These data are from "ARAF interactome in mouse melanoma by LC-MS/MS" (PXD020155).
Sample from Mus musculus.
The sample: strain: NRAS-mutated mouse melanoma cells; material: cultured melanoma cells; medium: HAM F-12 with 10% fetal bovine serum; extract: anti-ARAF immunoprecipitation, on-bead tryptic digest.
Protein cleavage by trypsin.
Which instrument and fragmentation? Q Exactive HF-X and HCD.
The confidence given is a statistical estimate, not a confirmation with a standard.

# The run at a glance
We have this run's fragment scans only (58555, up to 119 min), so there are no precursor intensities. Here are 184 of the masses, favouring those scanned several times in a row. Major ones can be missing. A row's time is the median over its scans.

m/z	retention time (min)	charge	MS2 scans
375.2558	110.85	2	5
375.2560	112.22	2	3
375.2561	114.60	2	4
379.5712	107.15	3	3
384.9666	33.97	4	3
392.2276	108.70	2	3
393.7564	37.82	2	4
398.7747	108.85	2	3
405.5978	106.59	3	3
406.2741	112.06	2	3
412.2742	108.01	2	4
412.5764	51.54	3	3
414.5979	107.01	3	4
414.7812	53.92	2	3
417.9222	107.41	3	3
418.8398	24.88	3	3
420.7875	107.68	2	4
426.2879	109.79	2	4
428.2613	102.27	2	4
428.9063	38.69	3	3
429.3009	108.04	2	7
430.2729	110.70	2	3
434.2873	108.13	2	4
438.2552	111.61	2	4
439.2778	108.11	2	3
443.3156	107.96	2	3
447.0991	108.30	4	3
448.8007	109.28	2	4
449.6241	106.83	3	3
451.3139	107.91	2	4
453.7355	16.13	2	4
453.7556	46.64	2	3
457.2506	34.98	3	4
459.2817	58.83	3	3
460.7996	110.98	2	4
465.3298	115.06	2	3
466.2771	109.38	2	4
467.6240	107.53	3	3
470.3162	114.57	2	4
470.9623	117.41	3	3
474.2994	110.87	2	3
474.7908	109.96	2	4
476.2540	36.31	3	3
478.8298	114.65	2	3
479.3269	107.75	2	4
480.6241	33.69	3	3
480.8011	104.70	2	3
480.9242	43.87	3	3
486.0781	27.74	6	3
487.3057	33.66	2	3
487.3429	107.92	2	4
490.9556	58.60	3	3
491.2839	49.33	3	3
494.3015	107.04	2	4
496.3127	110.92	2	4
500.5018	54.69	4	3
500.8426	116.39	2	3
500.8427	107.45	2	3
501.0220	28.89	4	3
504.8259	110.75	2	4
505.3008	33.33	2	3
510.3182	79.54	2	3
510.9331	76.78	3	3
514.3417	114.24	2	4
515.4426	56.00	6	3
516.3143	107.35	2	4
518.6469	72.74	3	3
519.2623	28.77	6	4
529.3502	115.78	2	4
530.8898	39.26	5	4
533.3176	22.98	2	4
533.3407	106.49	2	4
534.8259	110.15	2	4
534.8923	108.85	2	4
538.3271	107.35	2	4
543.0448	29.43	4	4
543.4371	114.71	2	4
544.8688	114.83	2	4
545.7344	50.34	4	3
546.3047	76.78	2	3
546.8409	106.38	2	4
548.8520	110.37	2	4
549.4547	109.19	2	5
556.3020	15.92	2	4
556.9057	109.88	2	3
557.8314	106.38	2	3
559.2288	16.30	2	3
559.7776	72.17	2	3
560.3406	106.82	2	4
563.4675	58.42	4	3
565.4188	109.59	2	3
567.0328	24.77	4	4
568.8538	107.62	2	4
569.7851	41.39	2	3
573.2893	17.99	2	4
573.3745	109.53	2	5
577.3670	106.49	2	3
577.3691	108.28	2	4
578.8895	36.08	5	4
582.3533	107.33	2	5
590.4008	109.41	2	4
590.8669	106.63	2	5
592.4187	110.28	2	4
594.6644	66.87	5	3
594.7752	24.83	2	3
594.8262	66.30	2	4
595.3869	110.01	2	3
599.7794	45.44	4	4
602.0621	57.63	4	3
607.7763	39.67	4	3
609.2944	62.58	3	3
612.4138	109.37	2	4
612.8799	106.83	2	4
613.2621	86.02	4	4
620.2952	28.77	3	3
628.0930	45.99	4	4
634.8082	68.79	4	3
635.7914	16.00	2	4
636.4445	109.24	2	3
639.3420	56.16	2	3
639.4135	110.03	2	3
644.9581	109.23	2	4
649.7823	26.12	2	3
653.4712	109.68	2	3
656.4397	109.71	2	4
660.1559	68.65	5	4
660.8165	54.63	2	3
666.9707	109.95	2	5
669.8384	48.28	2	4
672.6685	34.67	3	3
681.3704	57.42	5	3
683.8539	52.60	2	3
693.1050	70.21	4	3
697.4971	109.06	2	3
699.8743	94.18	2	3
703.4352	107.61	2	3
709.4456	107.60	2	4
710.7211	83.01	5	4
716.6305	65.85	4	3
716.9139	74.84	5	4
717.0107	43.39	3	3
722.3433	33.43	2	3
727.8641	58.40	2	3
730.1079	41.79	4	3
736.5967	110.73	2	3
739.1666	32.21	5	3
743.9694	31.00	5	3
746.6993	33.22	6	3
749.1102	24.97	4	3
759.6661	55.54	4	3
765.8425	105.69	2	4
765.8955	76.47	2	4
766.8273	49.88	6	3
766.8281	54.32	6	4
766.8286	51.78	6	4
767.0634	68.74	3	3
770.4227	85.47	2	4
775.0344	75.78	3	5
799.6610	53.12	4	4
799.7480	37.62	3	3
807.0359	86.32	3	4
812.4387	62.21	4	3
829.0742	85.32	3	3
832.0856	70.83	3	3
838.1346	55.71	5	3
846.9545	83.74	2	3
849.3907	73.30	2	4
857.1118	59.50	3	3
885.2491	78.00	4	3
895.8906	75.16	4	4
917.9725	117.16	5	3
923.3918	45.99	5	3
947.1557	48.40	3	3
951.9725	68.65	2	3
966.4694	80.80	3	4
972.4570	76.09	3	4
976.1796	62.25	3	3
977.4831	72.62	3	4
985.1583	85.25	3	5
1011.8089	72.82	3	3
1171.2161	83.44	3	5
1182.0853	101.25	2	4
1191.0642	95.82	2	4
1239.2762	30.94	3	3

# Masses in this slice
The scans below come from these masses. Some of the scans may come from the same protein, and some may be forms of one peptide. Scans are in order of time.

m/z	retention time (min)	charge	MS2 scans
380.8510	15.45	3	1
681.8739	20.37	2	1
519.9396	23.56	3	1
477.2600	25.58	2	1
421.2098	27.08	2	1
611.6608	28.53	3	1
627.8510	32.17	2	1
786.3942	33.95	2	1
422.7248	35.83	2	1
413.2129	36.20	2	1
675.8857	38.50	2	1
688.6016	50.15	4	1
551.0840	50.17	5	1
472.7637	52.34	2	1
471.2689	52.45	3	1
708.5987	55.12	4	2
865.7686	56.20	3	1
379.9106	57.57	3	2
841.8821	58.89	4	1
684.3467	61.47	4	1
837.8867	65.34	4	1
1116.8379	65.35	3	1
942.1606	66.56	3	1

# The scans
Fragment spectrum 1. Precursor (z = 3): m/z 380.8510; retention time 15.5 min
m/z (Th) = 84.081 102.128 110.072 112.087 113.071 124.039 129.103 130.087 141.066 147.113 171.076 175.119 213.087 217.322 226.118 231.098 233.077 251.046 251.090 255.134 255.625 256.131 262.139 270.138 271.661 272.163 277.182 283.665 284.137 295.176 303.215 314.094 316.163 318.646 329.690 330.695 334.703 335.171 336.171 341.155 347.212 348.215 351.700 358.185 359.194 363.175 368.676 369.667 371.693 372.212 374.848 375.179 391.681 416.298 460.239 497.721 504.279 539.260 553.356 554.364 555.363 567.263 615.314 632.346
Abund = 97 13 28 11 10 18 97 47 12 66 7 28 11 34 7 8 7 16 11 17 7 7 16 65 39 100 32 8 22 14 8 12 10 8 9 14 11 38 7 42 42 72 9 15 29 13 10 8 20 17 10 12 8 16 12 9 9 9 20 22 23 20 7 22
Call: SGREHNTPDK (almost certain, 99%)
Fragment annotation: imm K-NH3 at 84.081; imm H at 110.072; imm R-NH3 at 112.087; y1-H2O at 129.103; y1-NH3 at 130.087; y1 at 147.113; y2 at 262.139; b5²⁺ at 284.137; b6²⁺ at 341.155; y3 at 359.194; precursor-H2O³⁺ at 374.848; precursor-NH3³⁺ at 375.179; b7²⁺ at 391.681; y4 at 460.239; b9²⁺ at 497.721; b5 at 567.263

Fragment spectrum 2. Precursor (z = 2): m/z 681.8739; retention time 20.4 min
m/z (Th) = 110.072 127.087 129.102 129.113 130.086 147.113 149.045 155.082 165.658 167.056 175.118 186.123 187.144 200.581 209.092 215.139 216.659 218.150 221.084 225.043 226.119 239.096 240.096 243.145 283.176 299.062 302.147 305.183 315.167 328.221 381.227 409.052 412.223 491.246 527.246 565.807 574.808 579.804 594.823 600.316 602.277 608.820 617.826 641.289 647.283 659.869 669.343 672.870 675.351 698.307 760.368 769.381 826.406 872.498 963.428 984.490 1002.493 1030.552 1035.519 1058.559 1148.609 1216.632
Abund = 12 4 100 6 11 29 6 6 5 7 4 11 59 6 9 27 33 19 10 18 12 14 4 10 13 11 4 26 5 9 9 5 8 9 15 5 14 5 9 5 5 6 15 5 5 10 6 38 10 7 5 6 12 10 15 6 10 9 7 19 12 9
Call: TILMRKEGESAK (almost certain, 99%)
Fragment annotation: y1-H2O at 129.102; imm R at 129.113; y1-NH3 at 130.086; y1 at 147.113; a2 at 187.144; b2 at 215.139; y2 at 218.150; y3 at 305.183; internal KEG at 315.167; b3 at 328.221; y5 at 491.246; y10-H2O²⁺ at 565.807; y10²⁺ at 574.808; b11-NH3²⁺ at 600.316; y6-H2O at 602.277; b11²⁺ at 608.820; precursor-H2O²⁺ at 672.870; b7 at 872.498; y9 at 1035.519; b9 at 1058.559; y10 at 1148.609; b11 at 1216.632

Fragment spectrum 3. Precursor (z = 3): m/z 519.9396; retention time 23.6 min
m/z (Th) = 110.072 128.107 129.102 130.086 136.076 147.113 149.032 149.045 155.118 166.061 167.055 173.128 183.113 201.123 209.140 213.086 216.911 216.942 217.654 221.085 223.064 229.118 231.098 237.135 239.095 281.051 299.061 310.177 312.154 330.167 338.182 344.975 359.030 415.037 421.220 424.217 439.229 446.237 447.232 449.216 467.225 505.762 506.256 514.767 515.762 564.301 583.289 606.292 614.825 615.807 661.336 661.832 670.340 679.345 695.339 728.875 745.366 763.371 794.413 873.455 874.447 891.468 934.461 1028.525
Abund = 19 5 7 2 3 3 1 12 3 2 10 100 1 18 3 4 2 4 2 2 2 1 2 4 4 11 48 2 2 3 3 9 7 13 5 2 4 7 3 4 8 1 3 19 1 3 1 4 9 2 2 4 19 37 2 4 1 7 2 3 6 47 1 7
Call: TVETVHPVRDNYK (almost certain, 99%)
Fragment annotation: imm H at 110.072; y1-H2O at 129.102; y1-NH3 at 130.086; imm Y at 136.076; y1 at 147.113; a2 at 173.128; b2-H2O at 183.113; b2 at 201.123; internal VH-CO at 209.140; internal ET-H2O at 213.086; internal VE at 229.118; internal ET at 231.098; internal VH at 237.135; y2 at 310.177; b3-H2O at 312.154; b3 at 330.167; internal TVH at 338.182; y3 at 424.217; y7²⁺ at 446.237; internal ETVH at 467.225; y8-H2O²⁺ at 505.762; y8-NH3²⁺ at 506.256; y8²⁺ at 514.767; y9²⁺ at 564.301; y10²⁺ at 614.825; y11-H2O²⁺ at 670.340; y11²⁺ at 679.345; y5 at 695.339; y12²⁺ at 728.875; internal PVRDNY at 745.366; y6 at 794.413; y7-H2O at 873.455; y7-NH3 at 874.447; y7 at 891.468; y8 at 1028.525

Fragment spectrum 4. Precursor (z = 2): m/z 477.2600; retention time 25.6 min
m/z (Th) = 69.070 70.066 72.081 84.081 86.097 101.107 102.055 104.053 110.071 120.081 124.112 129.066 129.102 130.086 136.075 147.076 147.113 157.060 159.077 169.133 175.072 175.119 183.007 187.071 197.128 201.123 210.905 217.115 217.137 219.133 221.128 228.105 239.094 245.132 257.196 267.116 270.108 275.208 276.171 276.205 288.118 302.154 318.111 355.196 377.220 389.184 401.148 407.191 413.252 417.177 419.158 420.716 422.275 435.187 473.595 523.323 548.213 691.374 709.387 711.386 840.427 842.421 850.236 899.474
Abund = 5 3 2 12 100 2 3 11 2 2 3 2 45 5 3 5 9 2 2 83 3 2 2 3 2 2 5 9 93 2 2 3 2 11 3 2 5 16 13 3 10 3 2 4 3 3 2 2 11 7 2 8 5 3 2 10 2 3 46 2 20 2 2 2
Call: IMGETFKK (almost certain, 99%)
Fragment annotation: imm K-NH3 at 84.081; imm L/I at 86.097; imm K at 101.107; imm E at 102.055; imm M at 104.053; imm F at 120.081; y1-H2O at 129.102; y1-NH3 at 130.086; y1 at 147.113; internal GE-CO at 159.077; internal GE at 187.071; a2 at 217.137; b2 at 245.132; y2-H2O at 257.196; internal GET-H2O at 270.108; y2 at 275.208; internal FK at 276.171; internal GET at 288.118; b3 at 302.154; internal MGE at 318.111; y6²⁺ at 355.196; internal TFK at 377.220; internal MGET at 419.158; y7²⁺ at 420.716; y3 at 422.275; internal GETF at 435.187; y4 at 523.323; y6-H2O at 691.374; y6 at 709.387; y7 at 840.427

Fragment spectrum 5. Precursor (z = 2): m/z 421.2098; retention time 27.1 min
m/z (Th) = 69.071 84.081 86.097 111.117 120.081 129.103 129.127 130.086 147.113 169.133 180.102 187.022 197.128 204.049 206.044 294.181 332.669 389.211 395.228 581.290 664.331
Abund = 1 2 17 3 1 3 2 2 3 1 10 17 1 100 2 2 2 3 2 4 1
Call: IM[Oxidation]GETFK (almost certain, 99%)
Fragment annotation: imm K-NH3 at 84.081; imm L/I at 86.097; imm F at 120.081; y1-H2O at 129.103; y1-NH3 at 130.086; y1 at 147.113; b2-CH4SO at 197.128; y2 at 294.181; precursor-CH4SO²⁺ at 389.211; y3 at 395.228; y5 at 581.290; y6-CH4SO at 664.331

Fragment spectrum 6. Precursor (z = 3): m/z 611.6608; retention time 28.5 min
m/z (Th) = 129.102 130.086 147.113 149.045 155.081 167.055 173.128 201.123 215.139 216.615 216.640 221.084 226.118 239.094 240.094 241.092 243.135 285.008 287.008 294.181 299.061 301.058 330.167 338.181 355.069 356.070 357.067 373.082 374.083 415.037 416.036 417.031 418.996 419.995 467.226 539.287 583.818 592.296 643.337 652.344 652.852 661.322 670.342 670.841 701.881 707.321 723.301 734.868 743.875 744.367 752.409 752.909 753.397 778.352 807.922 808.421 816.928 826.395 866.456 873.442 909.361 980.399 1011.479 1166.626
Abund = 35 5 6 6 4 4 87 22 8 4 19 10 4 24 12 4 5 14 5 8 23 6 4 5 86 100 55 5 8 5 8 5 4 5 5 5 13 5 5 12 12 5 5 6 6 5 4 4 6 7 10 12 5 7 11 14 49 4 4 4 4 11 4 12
Compared with scan 3, this peptide measures about 275.16 Da heavier. The peaks in common include scan 3's b2, b3 and y1. Shifted by that mass, divided by the ion's charge: that scan's y7 to 1166.626 (y9 here), y7²⁺ to 583.818 (y9²⁺ here), y8²⁺ to 652.344 (y10²⁺ here), y9²⁺ to 701.881 (y11²⁺ here), y10²⁺ to 752.409 (y12²⁺ here).
Call: TVETVHPVRDNYKFK (almost certain, 99%)
Fragment annotation: y1-H2O at 129.102; y1-NH3 at 130.086; y1 at 147.113; a2 at 173.128; b2 at 201.123; y2 at 294.181; b3 at 330.167; internal TVH at 338.181; internal ETVH at 467.226; y9²⁺ at 583.818; y10-H2O²⁺ at 643.337; y10²⁺ at 652.344; y10²⁺ M+1 at 652.852; y11²⁺ at 701.881; y12²⁺ at 752.409; y12²⁺ M+1 at 752.909; y13-H2O²⁺ at 807.922; y13-NH3²⁺ at 808.421; y13²⁺ at 816.928; y14²⁺ at 866.456; y9 at 1166.626

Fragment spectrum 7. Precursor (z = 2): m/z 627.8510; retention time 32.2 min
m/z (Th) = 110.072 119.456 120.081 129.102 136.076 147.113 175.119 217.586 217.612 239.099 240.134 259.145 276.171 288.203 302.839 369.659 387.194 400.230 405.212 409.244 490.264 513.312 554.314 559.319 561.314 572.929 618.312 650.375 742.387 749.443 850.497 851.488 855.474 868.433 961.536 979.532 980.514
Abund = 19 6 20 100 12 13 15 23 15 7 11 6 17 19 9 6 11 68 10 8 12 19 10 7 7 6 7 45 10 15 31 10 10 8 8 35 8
Call: FKETVHIPGAR (almost certain, 99%)
Fragment annotation: imm H at 110.072; imm F at 120.081; y1 at 175.119; b2-NH3 at 259.145; b2 at 276.171; y4 at 400.230; b3 at 405.212; y9²⁺ at 490.264; y5 at 513.312; y10²⁺ at 554.314; y6 at 650.375; b6 at 742.387; y7 at 749.443; y8 at 850.497; b7 at 855.474; y9-H2O at 961.536; y9 at 979.532

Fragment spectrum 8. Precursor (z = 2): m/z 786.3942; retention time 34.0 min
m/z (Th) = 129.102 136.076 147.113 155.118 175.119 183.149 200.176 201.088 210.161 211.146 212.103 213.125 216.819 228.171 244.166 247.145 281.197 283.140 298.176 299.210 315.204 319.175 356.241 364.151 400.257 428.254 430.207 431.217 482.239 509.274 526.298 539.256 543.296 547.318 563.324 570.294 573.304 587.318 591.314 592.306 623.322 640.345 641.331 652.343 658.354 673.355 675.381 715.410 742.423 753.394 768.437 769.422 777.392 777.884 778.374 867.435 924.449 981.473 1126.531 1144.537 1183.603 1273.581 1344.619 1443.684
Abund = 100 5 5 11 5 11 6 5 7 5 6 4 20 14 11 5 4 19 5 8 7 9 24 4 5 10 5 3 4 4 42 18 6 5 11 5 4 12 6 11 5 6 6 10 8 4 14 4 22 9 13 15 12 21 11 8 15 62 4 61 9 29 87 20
Call: KVAEYGGNTLGYGSR (almost certain, 99%)
Fragment annotation: imm Y at 136.076; y1 at 175.119; a2 at 200.176; internal AE at 201.088; b2-H2O at 210.161; b2-NH3 at 211.146; b2 at 228.171; b3-H2O at 281.197; b3 at 299.210; y3 at 319.175; internal AEY at 364.151; a4 at 400.257; b4 at 428.254; y4 at 482.239; y5 at 539.256; b5-H2O at 573.304; b5 at 591.314; y6 at 652.343; y7 at 753.394; precursor-H2O²⁺ at 777.392; precursor-NH3²⁺ at 777.884; y8 at 867.435; y9 at 924.449; y10 at 981.473; y11-H2O at 1126.531; y11 at 1144.537; y12 at 1273.581; y13 at 1344.619; y14 at 1443.684

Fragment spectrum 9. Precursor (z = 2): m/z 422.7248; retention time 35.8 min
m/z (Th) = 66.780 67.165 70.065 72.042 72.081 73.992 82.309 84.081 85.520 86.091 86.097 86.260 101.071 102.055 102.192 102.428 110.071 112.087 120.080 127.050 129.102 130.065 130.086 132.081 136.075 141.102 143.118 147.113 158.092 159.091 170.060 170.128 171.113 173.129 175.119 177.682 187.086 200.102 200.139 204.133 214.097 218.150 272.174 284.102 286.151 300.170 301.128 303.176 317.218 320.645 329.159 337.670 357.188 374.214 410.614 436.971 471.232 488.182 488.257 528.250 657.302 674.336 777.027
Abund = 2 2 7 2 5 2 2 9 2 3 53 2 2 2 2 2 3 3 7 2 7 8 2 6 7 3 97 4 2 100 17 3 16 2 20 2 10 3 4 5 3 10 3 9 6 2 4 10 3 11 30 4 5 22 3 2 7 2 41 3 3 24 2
Call: GLWNAQR (almost certain, 99%)
Fragment annotation: imm L/I at 86.097; imm Q at 101.071; imm R-NH3 at 112.087; a2 at 143.118; y1-NH3 at 158.092; imm W at 159.091; b2 at 171.113; y1 at 175.119; internal AQ at 200.102; internal LW-CO at 272.174; y2-NH3 at 286.151; internal LW at 300.170; internal WN at 301.128; y2 at 303.176; y5-NH3²⁺ at 329.159; y5²⁺ at 337.670; b3 at 357.188; y3 at 374.214; b4 at 471.232; y4 at 488.257; y5 at 674.336

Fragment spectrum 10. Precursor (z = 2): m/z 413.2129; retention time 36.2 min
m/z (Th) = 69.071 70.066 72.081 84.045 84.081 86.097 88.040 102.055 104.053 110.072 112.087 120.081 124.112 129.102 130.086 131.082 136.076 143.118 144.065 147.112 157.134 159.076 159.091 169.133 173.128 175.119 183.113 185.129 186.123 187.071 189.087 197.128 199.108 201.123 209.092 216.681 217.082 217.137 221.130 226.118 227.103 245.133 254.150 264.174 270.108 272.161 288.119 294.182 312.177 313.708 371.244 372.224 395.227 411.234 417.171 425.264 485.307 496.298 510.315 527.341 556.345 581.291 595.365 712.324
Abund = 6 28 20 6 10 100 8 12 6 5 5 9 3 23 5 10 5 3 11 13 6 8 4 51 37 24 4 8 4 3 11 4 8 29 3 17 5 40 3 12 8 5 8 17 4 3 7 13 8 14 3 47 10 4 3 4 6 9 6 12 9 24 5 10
Against scan 5, this peptide measures about 15.99 Da lighter. The peaks in common include that scan's y1, y2, y3 and y5.
Call: IMGETFK (highly likely, 95%)
Fragment annotation: imm E-H2O at 84.045; imm K-NH3 at 84.081; imm L/I at 86.097; imm E at 102.055; imm M at 104.053; imm F at 120.081; y1-H2O at 129.102; y1-NH3 at 130.086; y1 at 147.112; a2 at 217.137; b2 at 245.133; internal GET-H2O at 270.108; internal GET at 288.119; y2 at 294.182; y3 at 395.227; y5 at 581.291; y6 at 712.324

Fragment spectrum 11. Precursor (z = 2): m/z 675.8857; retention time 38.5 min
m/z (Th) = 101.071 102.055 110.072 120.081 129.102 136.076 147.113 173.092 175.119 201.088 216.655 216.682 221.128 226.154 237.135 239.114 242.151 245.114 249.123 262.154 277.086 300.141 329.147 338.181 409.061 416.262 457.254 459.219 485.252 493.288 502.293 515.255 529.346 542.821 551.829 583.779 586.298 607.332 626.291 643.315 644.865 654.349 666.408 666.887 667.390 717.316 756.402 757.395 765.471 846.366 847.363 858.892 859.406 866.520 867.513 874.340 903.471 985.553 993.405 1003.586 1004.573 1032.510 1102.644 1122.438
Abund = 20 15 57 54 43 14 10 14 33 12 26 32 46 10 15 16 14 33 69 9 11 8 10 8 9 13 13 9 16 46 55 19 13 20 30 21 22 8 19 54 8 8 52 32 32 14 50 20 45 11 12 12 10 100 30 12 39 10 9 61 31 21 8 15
Call: TFVHTVHLLQR (almost certain, 99%)
Fragment annotation: imm Q at 101.071; imm H at 110.072; imm F at 120.081; y1 at 175.119; a2 at 221.128; internal VH at 237.135; internal HT at 239.114; internal LQ at 242.151; b2 at 249.123; internal VHT at 338.181; y3 at 416.262; a4 at 457.254; b4 at 485.252; y8-H2O²⁺ at 493.288; y8²⁺ at 502.293; y4 at 529.346; y9-H2O²⁺ at 542.821; y9²⁺ at 551.829; b5 at 586.298; y5 at 666.408; precursor-H2O²⁺ at 666.887; precursor-H2O²⁺ M+1 at 667.390; y6 at 765.471; y7 at 866.520; y8 at 1003.586; y9 at 1102.644
Likely co-fragmented peptide: KPM[Oxidation]SQEEM[Oxidation]EFIQRGGPE (3+, m/z 675.64): b2 at 226.154; y2 at 245.114; y5 at 515.255; y6 at 643.315; y7 at 756.402; b7 at 846.366; y8 at 903.471; b8 at 993.405; y9 at 1032.510; b9 at 1122.438

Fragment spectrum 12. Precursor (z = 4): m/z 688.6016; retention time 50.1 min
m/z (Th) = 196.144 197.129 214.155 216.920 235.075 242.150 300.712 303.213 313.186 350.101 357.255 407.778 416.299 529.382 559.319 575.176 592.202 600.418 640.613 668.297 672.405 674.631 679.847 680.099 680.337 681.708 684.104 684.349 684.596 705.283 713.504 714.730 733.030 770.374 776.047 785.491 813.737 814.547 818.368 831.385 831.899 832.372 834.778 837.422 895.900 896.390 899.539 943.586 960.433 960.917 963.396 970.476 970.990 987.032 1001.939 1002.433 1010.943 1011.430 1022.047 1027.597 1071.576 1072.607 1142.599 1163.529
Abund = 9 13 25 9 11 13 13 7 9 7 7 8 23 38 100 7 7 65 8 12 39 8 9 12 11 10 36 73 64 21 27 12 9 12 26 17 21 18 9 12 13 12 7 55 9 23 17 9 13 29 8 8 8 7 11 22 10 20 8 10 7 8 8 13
Call: QLALEEQHEREGSGDEETLALLKR (almost certain, 99%)
Fragment annotation: a2 at 214.155; b2 at 242.150; y5²⁺ at 300.712; y2 at 303.213; b3 at 313.186; y6²⁺ at 357.255; y7²⁺ at 407.778; y3 at 416.299; y4 at 529.382; y5 at 600.418; precursor-H2O⁴⁺ at 684.104; b6 at 684.349; y6 at 713.504; y19³⁺ at 733.030; y20³⁺ at 776.047; y21³⁺ at 813.737; y7 at 814.547; b15-H2O²⁺ at 831.385; y22³⁺ at 837.422; b16-H2O²⁺ at 895.900; b16-NH3²⁺ at 896.390; y8 at 943.586; b17-H2O²⁺ at 960.433; b17-NH3²⁺ at 960.917; b18-H2O²⁺ at 1010.943; b18-NH3²⁺ at 1011.430
Likely co-fragmented peptide: M[Oxidation]SDQNIIPSVTR (2+, m/z 688.84): b2 at 235.075; b3 at 350.101; y5 at 559.319; b5 at 592.202; y6 at 672.405; b6 at 705.283; y7 at 785.491; b7 at 818.368

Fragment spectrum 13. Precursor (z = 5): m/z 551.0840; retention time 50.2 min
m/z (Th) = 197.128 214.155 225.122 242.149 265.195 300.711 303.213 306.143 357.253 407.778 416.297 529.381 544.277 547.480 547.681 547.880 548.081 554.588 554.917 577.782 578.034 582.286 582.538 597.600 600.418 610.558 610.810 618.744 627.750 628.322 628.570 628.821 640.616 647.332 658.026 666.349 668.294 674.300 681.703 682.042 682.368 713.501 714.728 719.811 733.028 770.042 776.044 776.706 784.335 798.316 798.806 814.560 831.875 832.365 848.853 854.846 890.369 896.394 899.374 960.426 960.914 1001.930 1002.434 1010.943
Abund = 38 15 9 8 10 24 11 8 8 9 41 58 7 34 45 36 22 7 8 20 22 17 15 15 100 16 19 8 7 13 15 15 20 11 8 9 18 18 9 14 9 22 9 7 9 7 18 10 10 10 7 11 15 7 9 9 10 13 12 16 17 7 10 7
The same neutral mass as scan 12, in a different charge state and at about the same time. Recurring here: that scan's y4, y5, y5²⁺, y6, y6²⁺, y7²⁺, y19³⁺ and y20³⁺.
Call: QLALEEQHEREGSGDEETLALLKR (highly likely, 90%)
Fragment annotation: a2 at 214.155; b2-NH3 at 225.122; b2 at 242.149; y4²⁺ at 265.195; y5²⁺ at 300.711; y2 at 303.213; y6²⁺ at 357.253; y7²⁺ at 407.778; y3 at 416.297; y4 at 529.381; precursor-H2O⁵⁺ at 547.480; precursor-NH3⁵⁺ at 547.681; precursor-NH3⁵⁺ M+1 at 547.880; precursor-NH3⁵⁺ M+2 at 548.081; y5 at 600.418; y17³⁺ at 647.332; y6 at 713.501; y19³⁺ at 733.028; y20³⁺ at 776.044; b15-NH3²⁺ at 831.875; b16-NH3²⁺ at 896.394; b17-H2O²⁺ at 960.426; b17-NH3²⁺ at 960.914; b18-H2O²⁺ at 1010.943

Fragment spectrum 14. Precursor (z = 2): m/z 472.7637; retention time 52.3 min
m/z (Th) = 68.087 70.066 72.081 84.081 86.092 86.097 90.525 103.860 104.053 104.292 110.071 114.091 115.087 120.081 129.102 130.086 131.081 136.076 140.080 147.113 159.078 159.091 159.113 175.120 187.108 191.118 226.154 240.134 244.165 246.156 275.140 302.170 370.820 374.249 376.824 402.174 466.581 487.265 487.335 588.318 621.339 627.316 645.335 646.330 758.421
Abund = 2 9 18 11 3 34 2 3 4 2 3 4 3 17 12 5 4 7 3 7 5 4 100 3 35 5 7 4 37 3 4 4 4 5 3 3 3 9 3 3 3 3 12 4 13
Call: SVLGTGWPK (almost certain, 99%)
Fragment annotation: imm P at 70.066; imm V at 72.081; imm K-NH3 at 84.081; imm L/I at 86.097; y1-H2O at 129.102; y1-NH3 at 130.086; internal GT-CO at 131.081; y1 at 147.113; internal GT at 159.078; imm W at 159.091; a2 at 159.113; b2 at 187.108; y2-H2O at 226.154; y2 at 244.165; internal GTGW at 402.174; y4 at 487.265; y5 at 588.318; y6 at 645.335; y7 at 758.421

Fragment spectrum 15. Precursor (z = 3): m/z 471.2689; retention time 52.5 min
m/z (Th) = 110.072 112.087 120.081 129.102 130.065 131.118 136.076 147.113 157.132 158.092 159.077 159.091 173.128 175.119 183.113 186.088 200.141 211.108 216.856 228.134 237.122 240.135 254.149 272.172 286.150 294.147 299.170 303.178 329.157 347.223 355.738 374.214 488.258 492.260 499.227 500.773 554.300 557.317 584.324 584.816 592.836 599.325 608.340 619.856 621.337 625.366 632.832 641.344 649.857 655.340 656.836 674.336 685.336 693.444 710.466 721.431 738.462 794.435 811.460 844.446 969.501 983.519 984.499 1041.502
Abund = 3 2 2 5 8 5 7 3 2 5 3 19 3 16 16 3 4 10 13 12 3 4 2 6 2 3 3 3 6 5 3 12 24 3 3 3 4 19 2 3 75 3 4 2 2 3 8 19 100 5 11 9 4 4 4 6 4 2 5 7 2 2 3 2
Relative to scan 9, this peptide measures about 567.35 Da heavier. Shared peaks include scan 9's y1, y2, y3, y4 and y5. Moved by the same mass: scan 9's b2 to 738.462 (b7 here).
Call: LNALRGLWNAQR (almost certain, 99%)
Fragment annotation: imm R-NH3 at 112.087; y1-NH3 at 158.092; imm W at 159.091; y1 at 175.119; internal NA at 186.088; a2 at 200.141; b2-NH3 at 211.108; b2 at 228.134; y2-NH3 at 286.150; b3 at 299.170; y2 at 303.178; y5-NH3²⁺ at 329.157; y3 at 374.214; y4 at 488.258; y8-NH3²⁺ at 492.260; y8²⁺ at 500.773; y9²⁺ at 557.317; y10-NH3²⁺ at 584.324; y10²⁺ at 592.836; y11-NH3²⁺ at 641.344; y11²⁺ at 649.857; y5 at 674.336; a7 at 710.466; b7-NH3 at 721.431; b7 at 738.462; y7 at 844.446; y8-NH3 at 983.519

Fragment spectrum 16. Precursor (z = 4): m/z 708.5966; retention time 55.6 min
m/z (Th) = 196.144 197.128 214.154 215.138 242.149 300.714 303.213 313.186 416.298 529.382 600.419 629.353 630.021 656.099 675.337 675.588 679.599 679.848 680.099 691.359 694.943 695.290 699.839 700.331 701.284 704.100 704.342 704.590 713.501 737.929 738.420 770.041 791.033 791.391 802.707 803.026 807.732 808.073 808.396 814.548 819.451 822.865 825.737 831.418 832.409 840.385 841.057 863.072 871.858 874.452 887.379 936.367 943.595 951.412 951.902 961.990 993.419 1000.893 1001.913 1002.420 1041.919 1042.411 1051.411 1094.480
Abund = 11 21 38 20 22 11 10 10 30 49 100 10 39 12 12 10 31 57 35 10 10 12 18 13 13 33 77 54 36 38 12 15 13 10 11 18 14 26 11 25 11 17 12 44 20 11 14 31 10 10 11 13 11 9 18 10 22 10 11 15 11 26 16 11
Against scan 13, this peptide measures about 79.97 Da heavier. Recurring here: scan 13's b2, y2, y3, y4, y5, y5²⁺ and y6. Shifted by that mass, divided by the ion's charge: that scan's y20³⁺ to 802.707.
Call: QLALEEQHEREGS[Phospho]GDEETLALLKR (about even, 60%)
Fragment annotation: a2 at 214.154; b2 at 242.149; y5²⁺ at 300.714; y2 at 303.213; b3 at 313.186; y3 at 416.298; y4 at 529.382; y5 at 600.419; precursor-H2O⁴⁺ at 704.100; precursor-NH3⁴⁺ at 704.342; precursor-NH3⁴⁺ M+1 at 704.590; y6 at 713.501; y20³⁺ at 802.707; y7 at 814.548; b14²⁺ at 822.865; y21³⁺ at 840.385; b15-NH3²⁺ at 871.858; b16-NH3²⁺ at 936.367; y8 at 943.595; b17-NH3²⁺ at 1000.893; b18-NH3²⁺ at 1051.411

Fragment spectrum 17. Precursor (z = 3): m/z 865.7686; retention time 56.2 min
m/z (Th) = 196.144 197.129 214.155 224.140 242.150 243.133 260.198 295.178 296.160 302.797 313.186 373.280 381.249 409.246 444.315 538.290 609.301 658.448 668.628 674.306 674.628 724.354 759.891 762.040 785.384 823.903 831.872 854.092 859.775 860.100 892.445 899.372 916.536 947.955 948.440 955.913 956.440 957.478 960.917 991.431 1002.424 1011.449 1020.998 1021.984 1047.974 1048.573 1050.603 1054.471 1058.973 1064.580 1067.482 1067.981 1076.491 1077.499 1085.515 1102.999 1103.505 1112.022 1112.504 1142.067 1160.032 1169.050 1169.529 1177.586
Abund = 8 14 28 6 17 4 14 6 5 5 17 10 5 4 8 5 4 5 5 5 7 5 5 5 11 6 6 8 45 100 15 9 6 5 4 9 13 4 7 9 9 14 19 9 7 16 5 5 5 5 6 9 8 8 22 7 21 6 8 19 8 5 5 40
Against scan 12, this peptide measures about 156.09 Da lighter. The peaks in common include scan 12's b2 and b3. Moved by the same mass, divided by the ion's charge: that scan's y3 to 260.198 (y2 here), y4 to 373.280 (y3 here), y5 to 444.315 (y4 here), y7 to 658.448 (y6 here), y22³⁺ to 785.384 (y21³⁺ here).
Call: QLALEEQHEREGSGDEETLALLK (almost certain, 99%)
Fragment annotation: a2 at 214.155; b2-H2O at 224.140; b2 at 242.150; internal LE at 243.133; y2 at 260.198; b3-H2O at 295.178; b3-NH3 at 296.160; b3 at 313.186; y3 at 373.280; b4-NH3 at 409.246; y4 at 444.315; b5-NH3 at 538.290; b10-NH3²⁺ at 609.301; y6 at 658.448; y21³⁺ at 785.384; y15²⁺ at 823.903; b15-NH3²⁺ at 831.872; precursor-H2O³⁺ at 859.775; precursor-NH3³⁺ at 860.100; y16²⁺ at 892.445; y8 at 916.536; y17-NH3²⁺ at 947.955; b17-NH3²⁺ at 960.917; b18-NH3²⁺ at 1011.449; y18²⁺ at 1020.998; b19-H2O²⁺ at 1067.482; b19-NH3²⁺ at 1067.981; b19²⁺ at 1076.491; y19²⁺ at 1085.515; b20-H2O²⁺ at 1102.999; b20-NH3²⁺ at 1103.505; b20²⁺ at 1112.022; y20²⁺ at 1142.067; b21-NH3²⁺ at 1160.032; y21-NH3²⁺ at 1169.050; y21²⁺ at 1177.586

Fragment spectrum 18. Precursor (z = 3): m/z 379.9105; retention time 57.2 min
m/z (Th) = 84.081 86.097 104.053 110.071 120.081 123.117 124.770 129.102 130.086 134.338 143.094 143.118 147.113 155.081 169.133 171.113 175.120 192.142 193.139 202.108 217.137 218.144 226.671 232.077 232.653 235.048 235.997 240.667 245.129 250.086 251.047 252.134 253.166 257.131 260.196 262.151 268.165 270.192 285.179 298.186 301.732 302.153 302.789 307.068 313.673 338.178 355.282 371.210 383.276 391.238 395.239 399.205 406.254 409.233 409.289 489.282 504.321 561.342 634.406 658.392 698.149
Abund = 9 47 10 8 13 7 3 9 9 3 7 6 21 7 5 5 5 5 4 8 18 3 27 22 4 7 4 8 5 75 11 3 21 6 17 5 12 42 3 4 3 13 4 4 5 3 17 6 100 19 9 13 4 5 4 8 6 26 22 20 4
Call: IRLPPGIMIK (almost certain, 99%)
Fragment annotation: imm K-NH3 at 84.081; imm L/I at 86.097; imm M at 104.053; y1-H2O at 129.102; y1-NH3 at 130.086; internal GI-CO at 143.118; y1 at 147.113; internal PG at 155.081; internal GI at 171.113; b3²⁺ at 192.142; internal IM-CO at 217.137; b4²⁺ at 240.667; internal IM at 245.129; internal PPG at 252.134; b2-NH3 at 253.166; y2 at 260.196; internal PGI at 268.165; b2 at 270.192; internal GIM at 302.153; a3 at 355.282; b3 at 383.276; y3 at 391.238; internal PGIM at 399.205; y4 at 504.321; y5 at 561.342; b6 at 634.406; y6 at 658.392

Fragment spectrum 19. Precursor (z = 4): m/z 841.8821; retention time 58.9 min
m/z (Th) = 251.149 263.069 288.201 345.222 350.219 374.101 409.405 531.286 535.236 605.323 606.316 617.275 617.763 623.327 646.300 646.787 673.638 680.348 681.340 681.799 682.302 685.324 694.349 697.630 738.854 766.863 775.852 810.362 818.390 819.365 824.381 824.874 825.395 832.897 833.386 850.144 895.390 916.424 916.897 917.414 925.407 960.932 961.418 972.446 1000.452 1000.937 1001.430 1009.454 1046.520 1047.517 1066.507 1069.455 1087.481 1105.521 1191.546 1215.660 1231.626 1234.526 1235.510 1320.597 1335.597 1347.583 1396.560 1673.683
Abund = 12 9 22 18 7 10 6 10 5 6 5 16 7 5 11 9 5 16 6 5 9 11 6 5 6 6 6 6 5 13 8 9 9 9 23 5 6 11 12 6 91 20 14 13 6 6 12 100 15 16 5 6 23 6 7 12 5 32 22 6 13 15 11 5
Call: HIVSWGYEDM[Oxidation]LPAPDSNTGSSSENKDADLGR (almost certain, 99%)
Fragment annotation: b2 at 251.149; internal DM[Oxidation] at 263.069; y3 at 345.222; b3 at 350.219; y5 at 531.286; b9-H2O²⁺ at 535.236; b5-H2O at 605.323; y18³⁺ at 617.275; b10²⁺ at 617.763; b5 at 623.327; b6 at 680.348; y15²⁺ at 775.852; y16-H2O²⁺ at 810.362; y16²⁺ at 819.365; b7-H2O at 825.395; y18-NH3²⁺ at 916.897; y18²⁺ at 925.407; y19²⁺ at 960.932; b8 at 972.446; y9-NH3 at 1000.452; y20-NH3²⁺ at 1000.937; y20²⁺ at 1009.454; b9-H2O at 1069.455; b9 at 1087.481; y11 at 1191.546; b10 at 1234.526; y13 at 1335.597; b11 at 1347.583

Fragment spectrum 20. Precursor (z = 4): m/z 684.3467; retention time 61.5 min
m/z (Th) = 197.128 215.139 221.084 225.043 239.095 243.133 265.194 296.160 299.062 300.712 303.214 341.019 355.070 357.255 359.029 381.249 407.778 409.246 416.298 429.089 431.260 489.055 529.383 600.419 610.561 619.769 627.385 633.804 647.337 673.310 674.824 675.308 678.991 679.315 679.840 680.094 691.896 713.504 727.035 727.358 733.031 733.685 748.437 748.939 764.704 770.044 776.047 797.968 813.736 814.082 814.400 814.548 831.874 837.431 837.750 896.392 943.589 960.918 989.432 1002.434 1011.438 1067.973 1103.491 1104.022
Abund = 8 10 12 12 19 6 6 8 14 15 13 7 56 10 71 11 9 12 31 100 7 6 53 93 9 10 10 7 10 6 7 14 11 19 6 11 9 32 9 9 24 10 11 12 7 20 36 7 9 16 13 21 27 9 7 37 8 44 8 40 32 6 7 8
Relative to scan 12, the neutral mass is about 17.02 Da lighter. Recurring here: that scan's y6, y6²⁺, y7, y7²⁺, y8, y19³⁺, y20³⁺ and y21³⁺. Moved by the same mass: scan 12's b3 to 296.160.
Call: [Gln->pyro-Glu]-QLALEEQHEREGSGDEETLALLKR (almost certain, 99%)
Fragment annotation: a2 at 197.128; internal TL at 215.139; internal LE at 243.133; y4²⁺ at 265.194; b3 at 296.160; y5²⁺ at 300.712; y2 at 303.214; y6²⁺ at 357.255; a4 at 381.249; y7²⁺ at 407.778; b4 at 409.246; y3 at 416.298; y4 at 529.383; y5 at 600.419; y21⁴⁺ at 610.561; y17³⁺ at 647.337; precursor-H2O⁴⁺ at 679.840; precursor-NH3⁴⁺ at 680.094; y6 at 713.504; y19³⁺ at 733.031; y20³⁺ at 776.047; y21³⁺ at 813.736; y7 at 814.548; b15²⁺ at 831.874; b16²⁺ at 896.392; y8 at 943.589; b17²⁺ at 960.918; b18-H2O²⁺ at 1002.434; b18²⁺ at 1011.438; b19²⁺ at 1067.973; b20²⁺ at 1103.491

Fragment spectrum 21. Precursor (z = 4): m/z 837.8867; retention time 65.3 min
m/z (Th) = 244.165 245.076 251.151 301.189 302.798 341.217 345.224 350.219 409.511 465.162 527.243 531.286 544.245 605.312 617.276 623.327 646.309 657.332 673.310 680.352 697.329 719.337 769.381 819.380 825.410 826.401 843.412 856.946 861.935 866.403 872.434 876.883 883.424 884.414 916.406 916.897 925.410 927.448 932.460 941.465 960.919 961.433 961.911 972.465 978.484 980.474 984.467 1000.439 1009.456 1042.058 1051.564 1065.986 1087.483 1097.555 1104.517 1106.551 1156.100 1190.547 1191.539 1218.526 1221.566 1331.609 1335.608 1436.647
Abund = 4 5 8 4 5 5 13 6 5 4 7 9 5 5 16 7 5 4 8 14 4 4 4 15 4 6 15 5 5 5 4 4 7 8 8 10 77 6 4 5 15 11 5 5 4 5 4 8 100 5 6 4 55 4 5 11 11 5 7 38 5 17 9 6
Compared with scan 19, the neutral mass is about 15.98 Da lighter. Shared peaks include scan 19's y5, y11, y13, y16²⁺, y18²⁺, y18³⁺, y19²⁺ and y20²⁺. Shifted by that mass: that scan's b10 to 1218.526, b11 to 1331.609.
Call: HIVSWGYEDMLPAPDSNTGSSSENKDADLGR (highly likely, 90%)
Fragment annotation: internal ED at 245.076; b2 at 251.151; y3 at 345.224; b3 at 350.219; internal GYED at 465.162; y5 at 531.286; b9²⁺ at 544.245; b5-H2O at 605.312; y18³⁺ at 617.276; b5 at 623.327; y6 at 646.309; y20³⁺ at 673.310; b6 at 680.352; y16²⁺ at 819.380; b7-H2O at 825.410; b7 at 843.412; y17²⁺ at 876.883; y18-H2O²⁺ at 916.406; y18-NH3²⁺ at 916.897; y18²⁺ at 925.410; y19²⁺ at 960.919; b8 at 972.465; y28³⁺ at 1000.439; y20²⁺ at 1009.456; y21²⁺ at 1065.986; b9 at 1087.483; y10 at 1104.517; y11 at 1191.539; b10 at 1218.526; b11 at 1331.609; y13 at 1335.608; y14 at 1436.647

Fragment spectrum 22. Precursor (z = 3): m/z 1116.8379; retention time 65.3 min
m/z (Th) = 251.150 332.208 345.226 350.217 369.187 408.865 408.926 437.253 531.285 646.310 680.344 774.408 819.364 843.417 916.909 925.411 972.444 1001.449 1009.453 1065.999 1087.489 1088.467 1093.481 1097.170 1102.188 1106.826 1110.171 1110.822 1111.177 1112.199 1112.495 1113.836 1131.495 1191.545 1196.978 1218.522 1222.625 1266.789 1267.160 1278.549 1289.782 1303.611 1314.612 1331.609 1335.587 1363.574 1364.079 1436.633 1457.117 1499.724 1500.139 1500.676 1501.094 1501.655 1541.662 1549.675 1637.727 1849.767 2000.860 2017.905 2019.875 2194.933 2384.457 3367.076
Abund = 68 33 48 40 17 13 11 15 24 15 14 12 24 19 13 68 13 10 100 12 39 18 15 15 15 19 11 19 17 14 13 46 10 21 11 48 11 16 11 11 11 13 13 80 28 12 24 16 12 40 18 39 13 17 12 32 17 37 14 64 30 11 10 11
Same neutral mass as scan 21, at another charge and at about the same time. Recurring here: that scan's y5, y6, y11, y14, y16²⁺, y18²⁺, y20²⁺ and y21²⁺.
Call: HIVSWGYEDMLPAPDSNTGSSSENKDADLGR (almost certain, 99%)
Fragment annotation: b2 at 251.150; b3-H2O at 332.208; y3 at 345.226; b3 at 350.217; b4 at 437.253; y5 at 531.285; y6 at 646.310; b6 at 680.344; y7 at 774.408; y16²⁺ at 819.364; b7 at 843.417; y18-NH3²⁺ at 916.909; y18²⁺ at 925.411; b8 at 972.444; y20²⁺ at 1009.453; y21²⁺ at 1065.999; b9 at 1087.489; precursor-H2O³⁺ at 1110.822; precursor-NH3³⁺ at 1111.177; y11 at 1191.545; b10 at 1218.522; a11 at 1303.611; b11 at 1331.609; y26²⁺ at 1363.574; y26²⁺ M+1 at 1364.079; y14 at 1436.633; b13 at 1499.724; y28²⁺ at 1500.139; y29²⁺ at 1549.675; y16 at 1637.727; y20-NH3 at 2000.860; y20 at 2017.905

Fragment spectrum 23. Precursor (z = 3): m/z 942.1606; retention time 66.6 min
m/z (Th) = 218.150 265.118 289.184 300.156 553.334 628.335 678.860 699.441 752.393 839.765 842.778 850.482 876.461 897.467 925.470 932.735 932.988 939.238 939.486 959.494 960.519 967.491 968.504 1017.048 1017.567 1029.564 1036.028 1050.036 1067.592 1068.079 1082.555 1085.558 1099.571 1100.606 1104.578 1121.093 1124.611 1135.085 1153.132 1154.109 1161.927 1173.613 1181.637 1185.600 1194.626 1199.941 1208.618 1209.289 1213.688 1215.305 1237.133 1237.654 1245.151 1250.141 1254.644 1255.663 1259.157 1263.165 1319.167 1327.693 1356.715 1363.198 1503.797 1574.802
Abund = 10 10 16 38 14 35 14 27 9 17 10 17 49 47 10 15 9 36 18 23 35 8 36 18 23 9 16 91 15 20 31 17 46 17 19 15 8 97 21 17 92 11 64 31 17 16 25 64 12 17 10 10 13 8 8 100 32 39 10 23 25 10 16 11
Call: VAEYGGNTLGYGSRSVLGTGWPKDLVK (almost certain, 99%)
Fragment annotation: b3 at 300.156; internal PKDLV at 553.334; y6 at 699.441; y16²⁺ at 850.482; y18²⁺ at 960.519; y19²⁺ at 1017.048; y20²⁺ at 1067.592; y10 at 1100.606; y21²⁺ at 1124.611; y22²⁺ at 1153.132; y23²⁺ at 1181.637; y11 at 1213.688; y24-NH3²⁺ at 1254.644; y24²⁺ at 1263.165; y25-NH3²⁺ at 1319.167; y25²⁺ at 1327.693; y26²⁺ at 1363.198

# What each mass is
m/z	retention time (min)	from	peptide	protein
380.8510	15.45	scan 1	SGREHNTPDK	Hectd4
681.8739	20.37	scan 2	TILMRKEGESAK	Hectd4
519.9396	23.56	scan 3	TVETVHPVRDNYK	Hectd4
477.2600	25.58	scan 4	IMGETFKK	Hectd4
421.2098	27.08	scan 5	IM[Oxidation]GETFK	Hectd4
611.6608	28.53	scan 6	TVETVHPVRDNYKFK	Hectd4
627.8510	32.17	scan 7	FKETVHIPGAR	Hectd4
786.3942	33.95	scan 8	KVAEYGGNTLGYGSR	Hectd4
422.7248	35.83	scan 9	GLWNAQR	Hectd4
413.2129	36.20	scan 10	IMGETFK	Hectd4
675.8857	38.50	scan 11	TFVHTVHLLQR	Hectd4
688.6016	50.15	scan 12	QLALEEQHEREGSGDEETLALLKR	Hectd4
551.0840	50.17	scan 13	QLALEEQHEREGSGDEETLALLKR	Hectd4
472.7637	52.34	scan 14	SVLGTGWPK	Hectd4
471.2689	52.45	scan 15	LNALRGLWNAQR	Hectd4
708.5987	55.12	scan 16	QLALEEQHEREGS[Phospho]GDEETLALLKR (uncertain)	Hectd4, if the peptide is right
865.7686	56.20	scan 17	QLALEEQHEREGSGDEETLALLK	Hectd4
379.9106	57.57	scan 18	IRLPPGIMIK	Hectd4
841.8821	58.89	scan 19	HIVSWGYEDM[Oxidation]LPAPDSNTGSSSENKDADLGR	Hectd4
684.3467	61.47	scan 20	[Gln->pyro-Glu]-QLALEEQHEREGSGDEETLALLKR	Hectd4
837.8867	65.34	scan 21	HIVSWGYEDMLPAPDSNTGSSSENKDADLGR	Hectd4
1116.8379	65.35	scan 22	HIVSWGYEDMLPAPDSNTGSSSENKDADLGR	Hectd4
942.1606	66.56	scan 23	VAEYGGNTLGYGSRSVLGTGWPKDLVK	Hectd4

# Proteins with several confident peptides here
- Scans 1, 2, 3, 4, 5, 6, 7, 8, 9, 10, 11, 12, 13, 14, 15, 17, 18, 19, 20, 21, 22 and 23: 17 peptides of HECT domain E3 ubiquitin protein ligase 4 (Hectd4, E9Q2E4). These scans cover residues 97-132, 240-250, 284-314, 463-474, 1069-1092, 1123-1150, 1164-1173, 1292-1301 and 1366-1373 of its 4418 residues. Scan 16 may belong here too.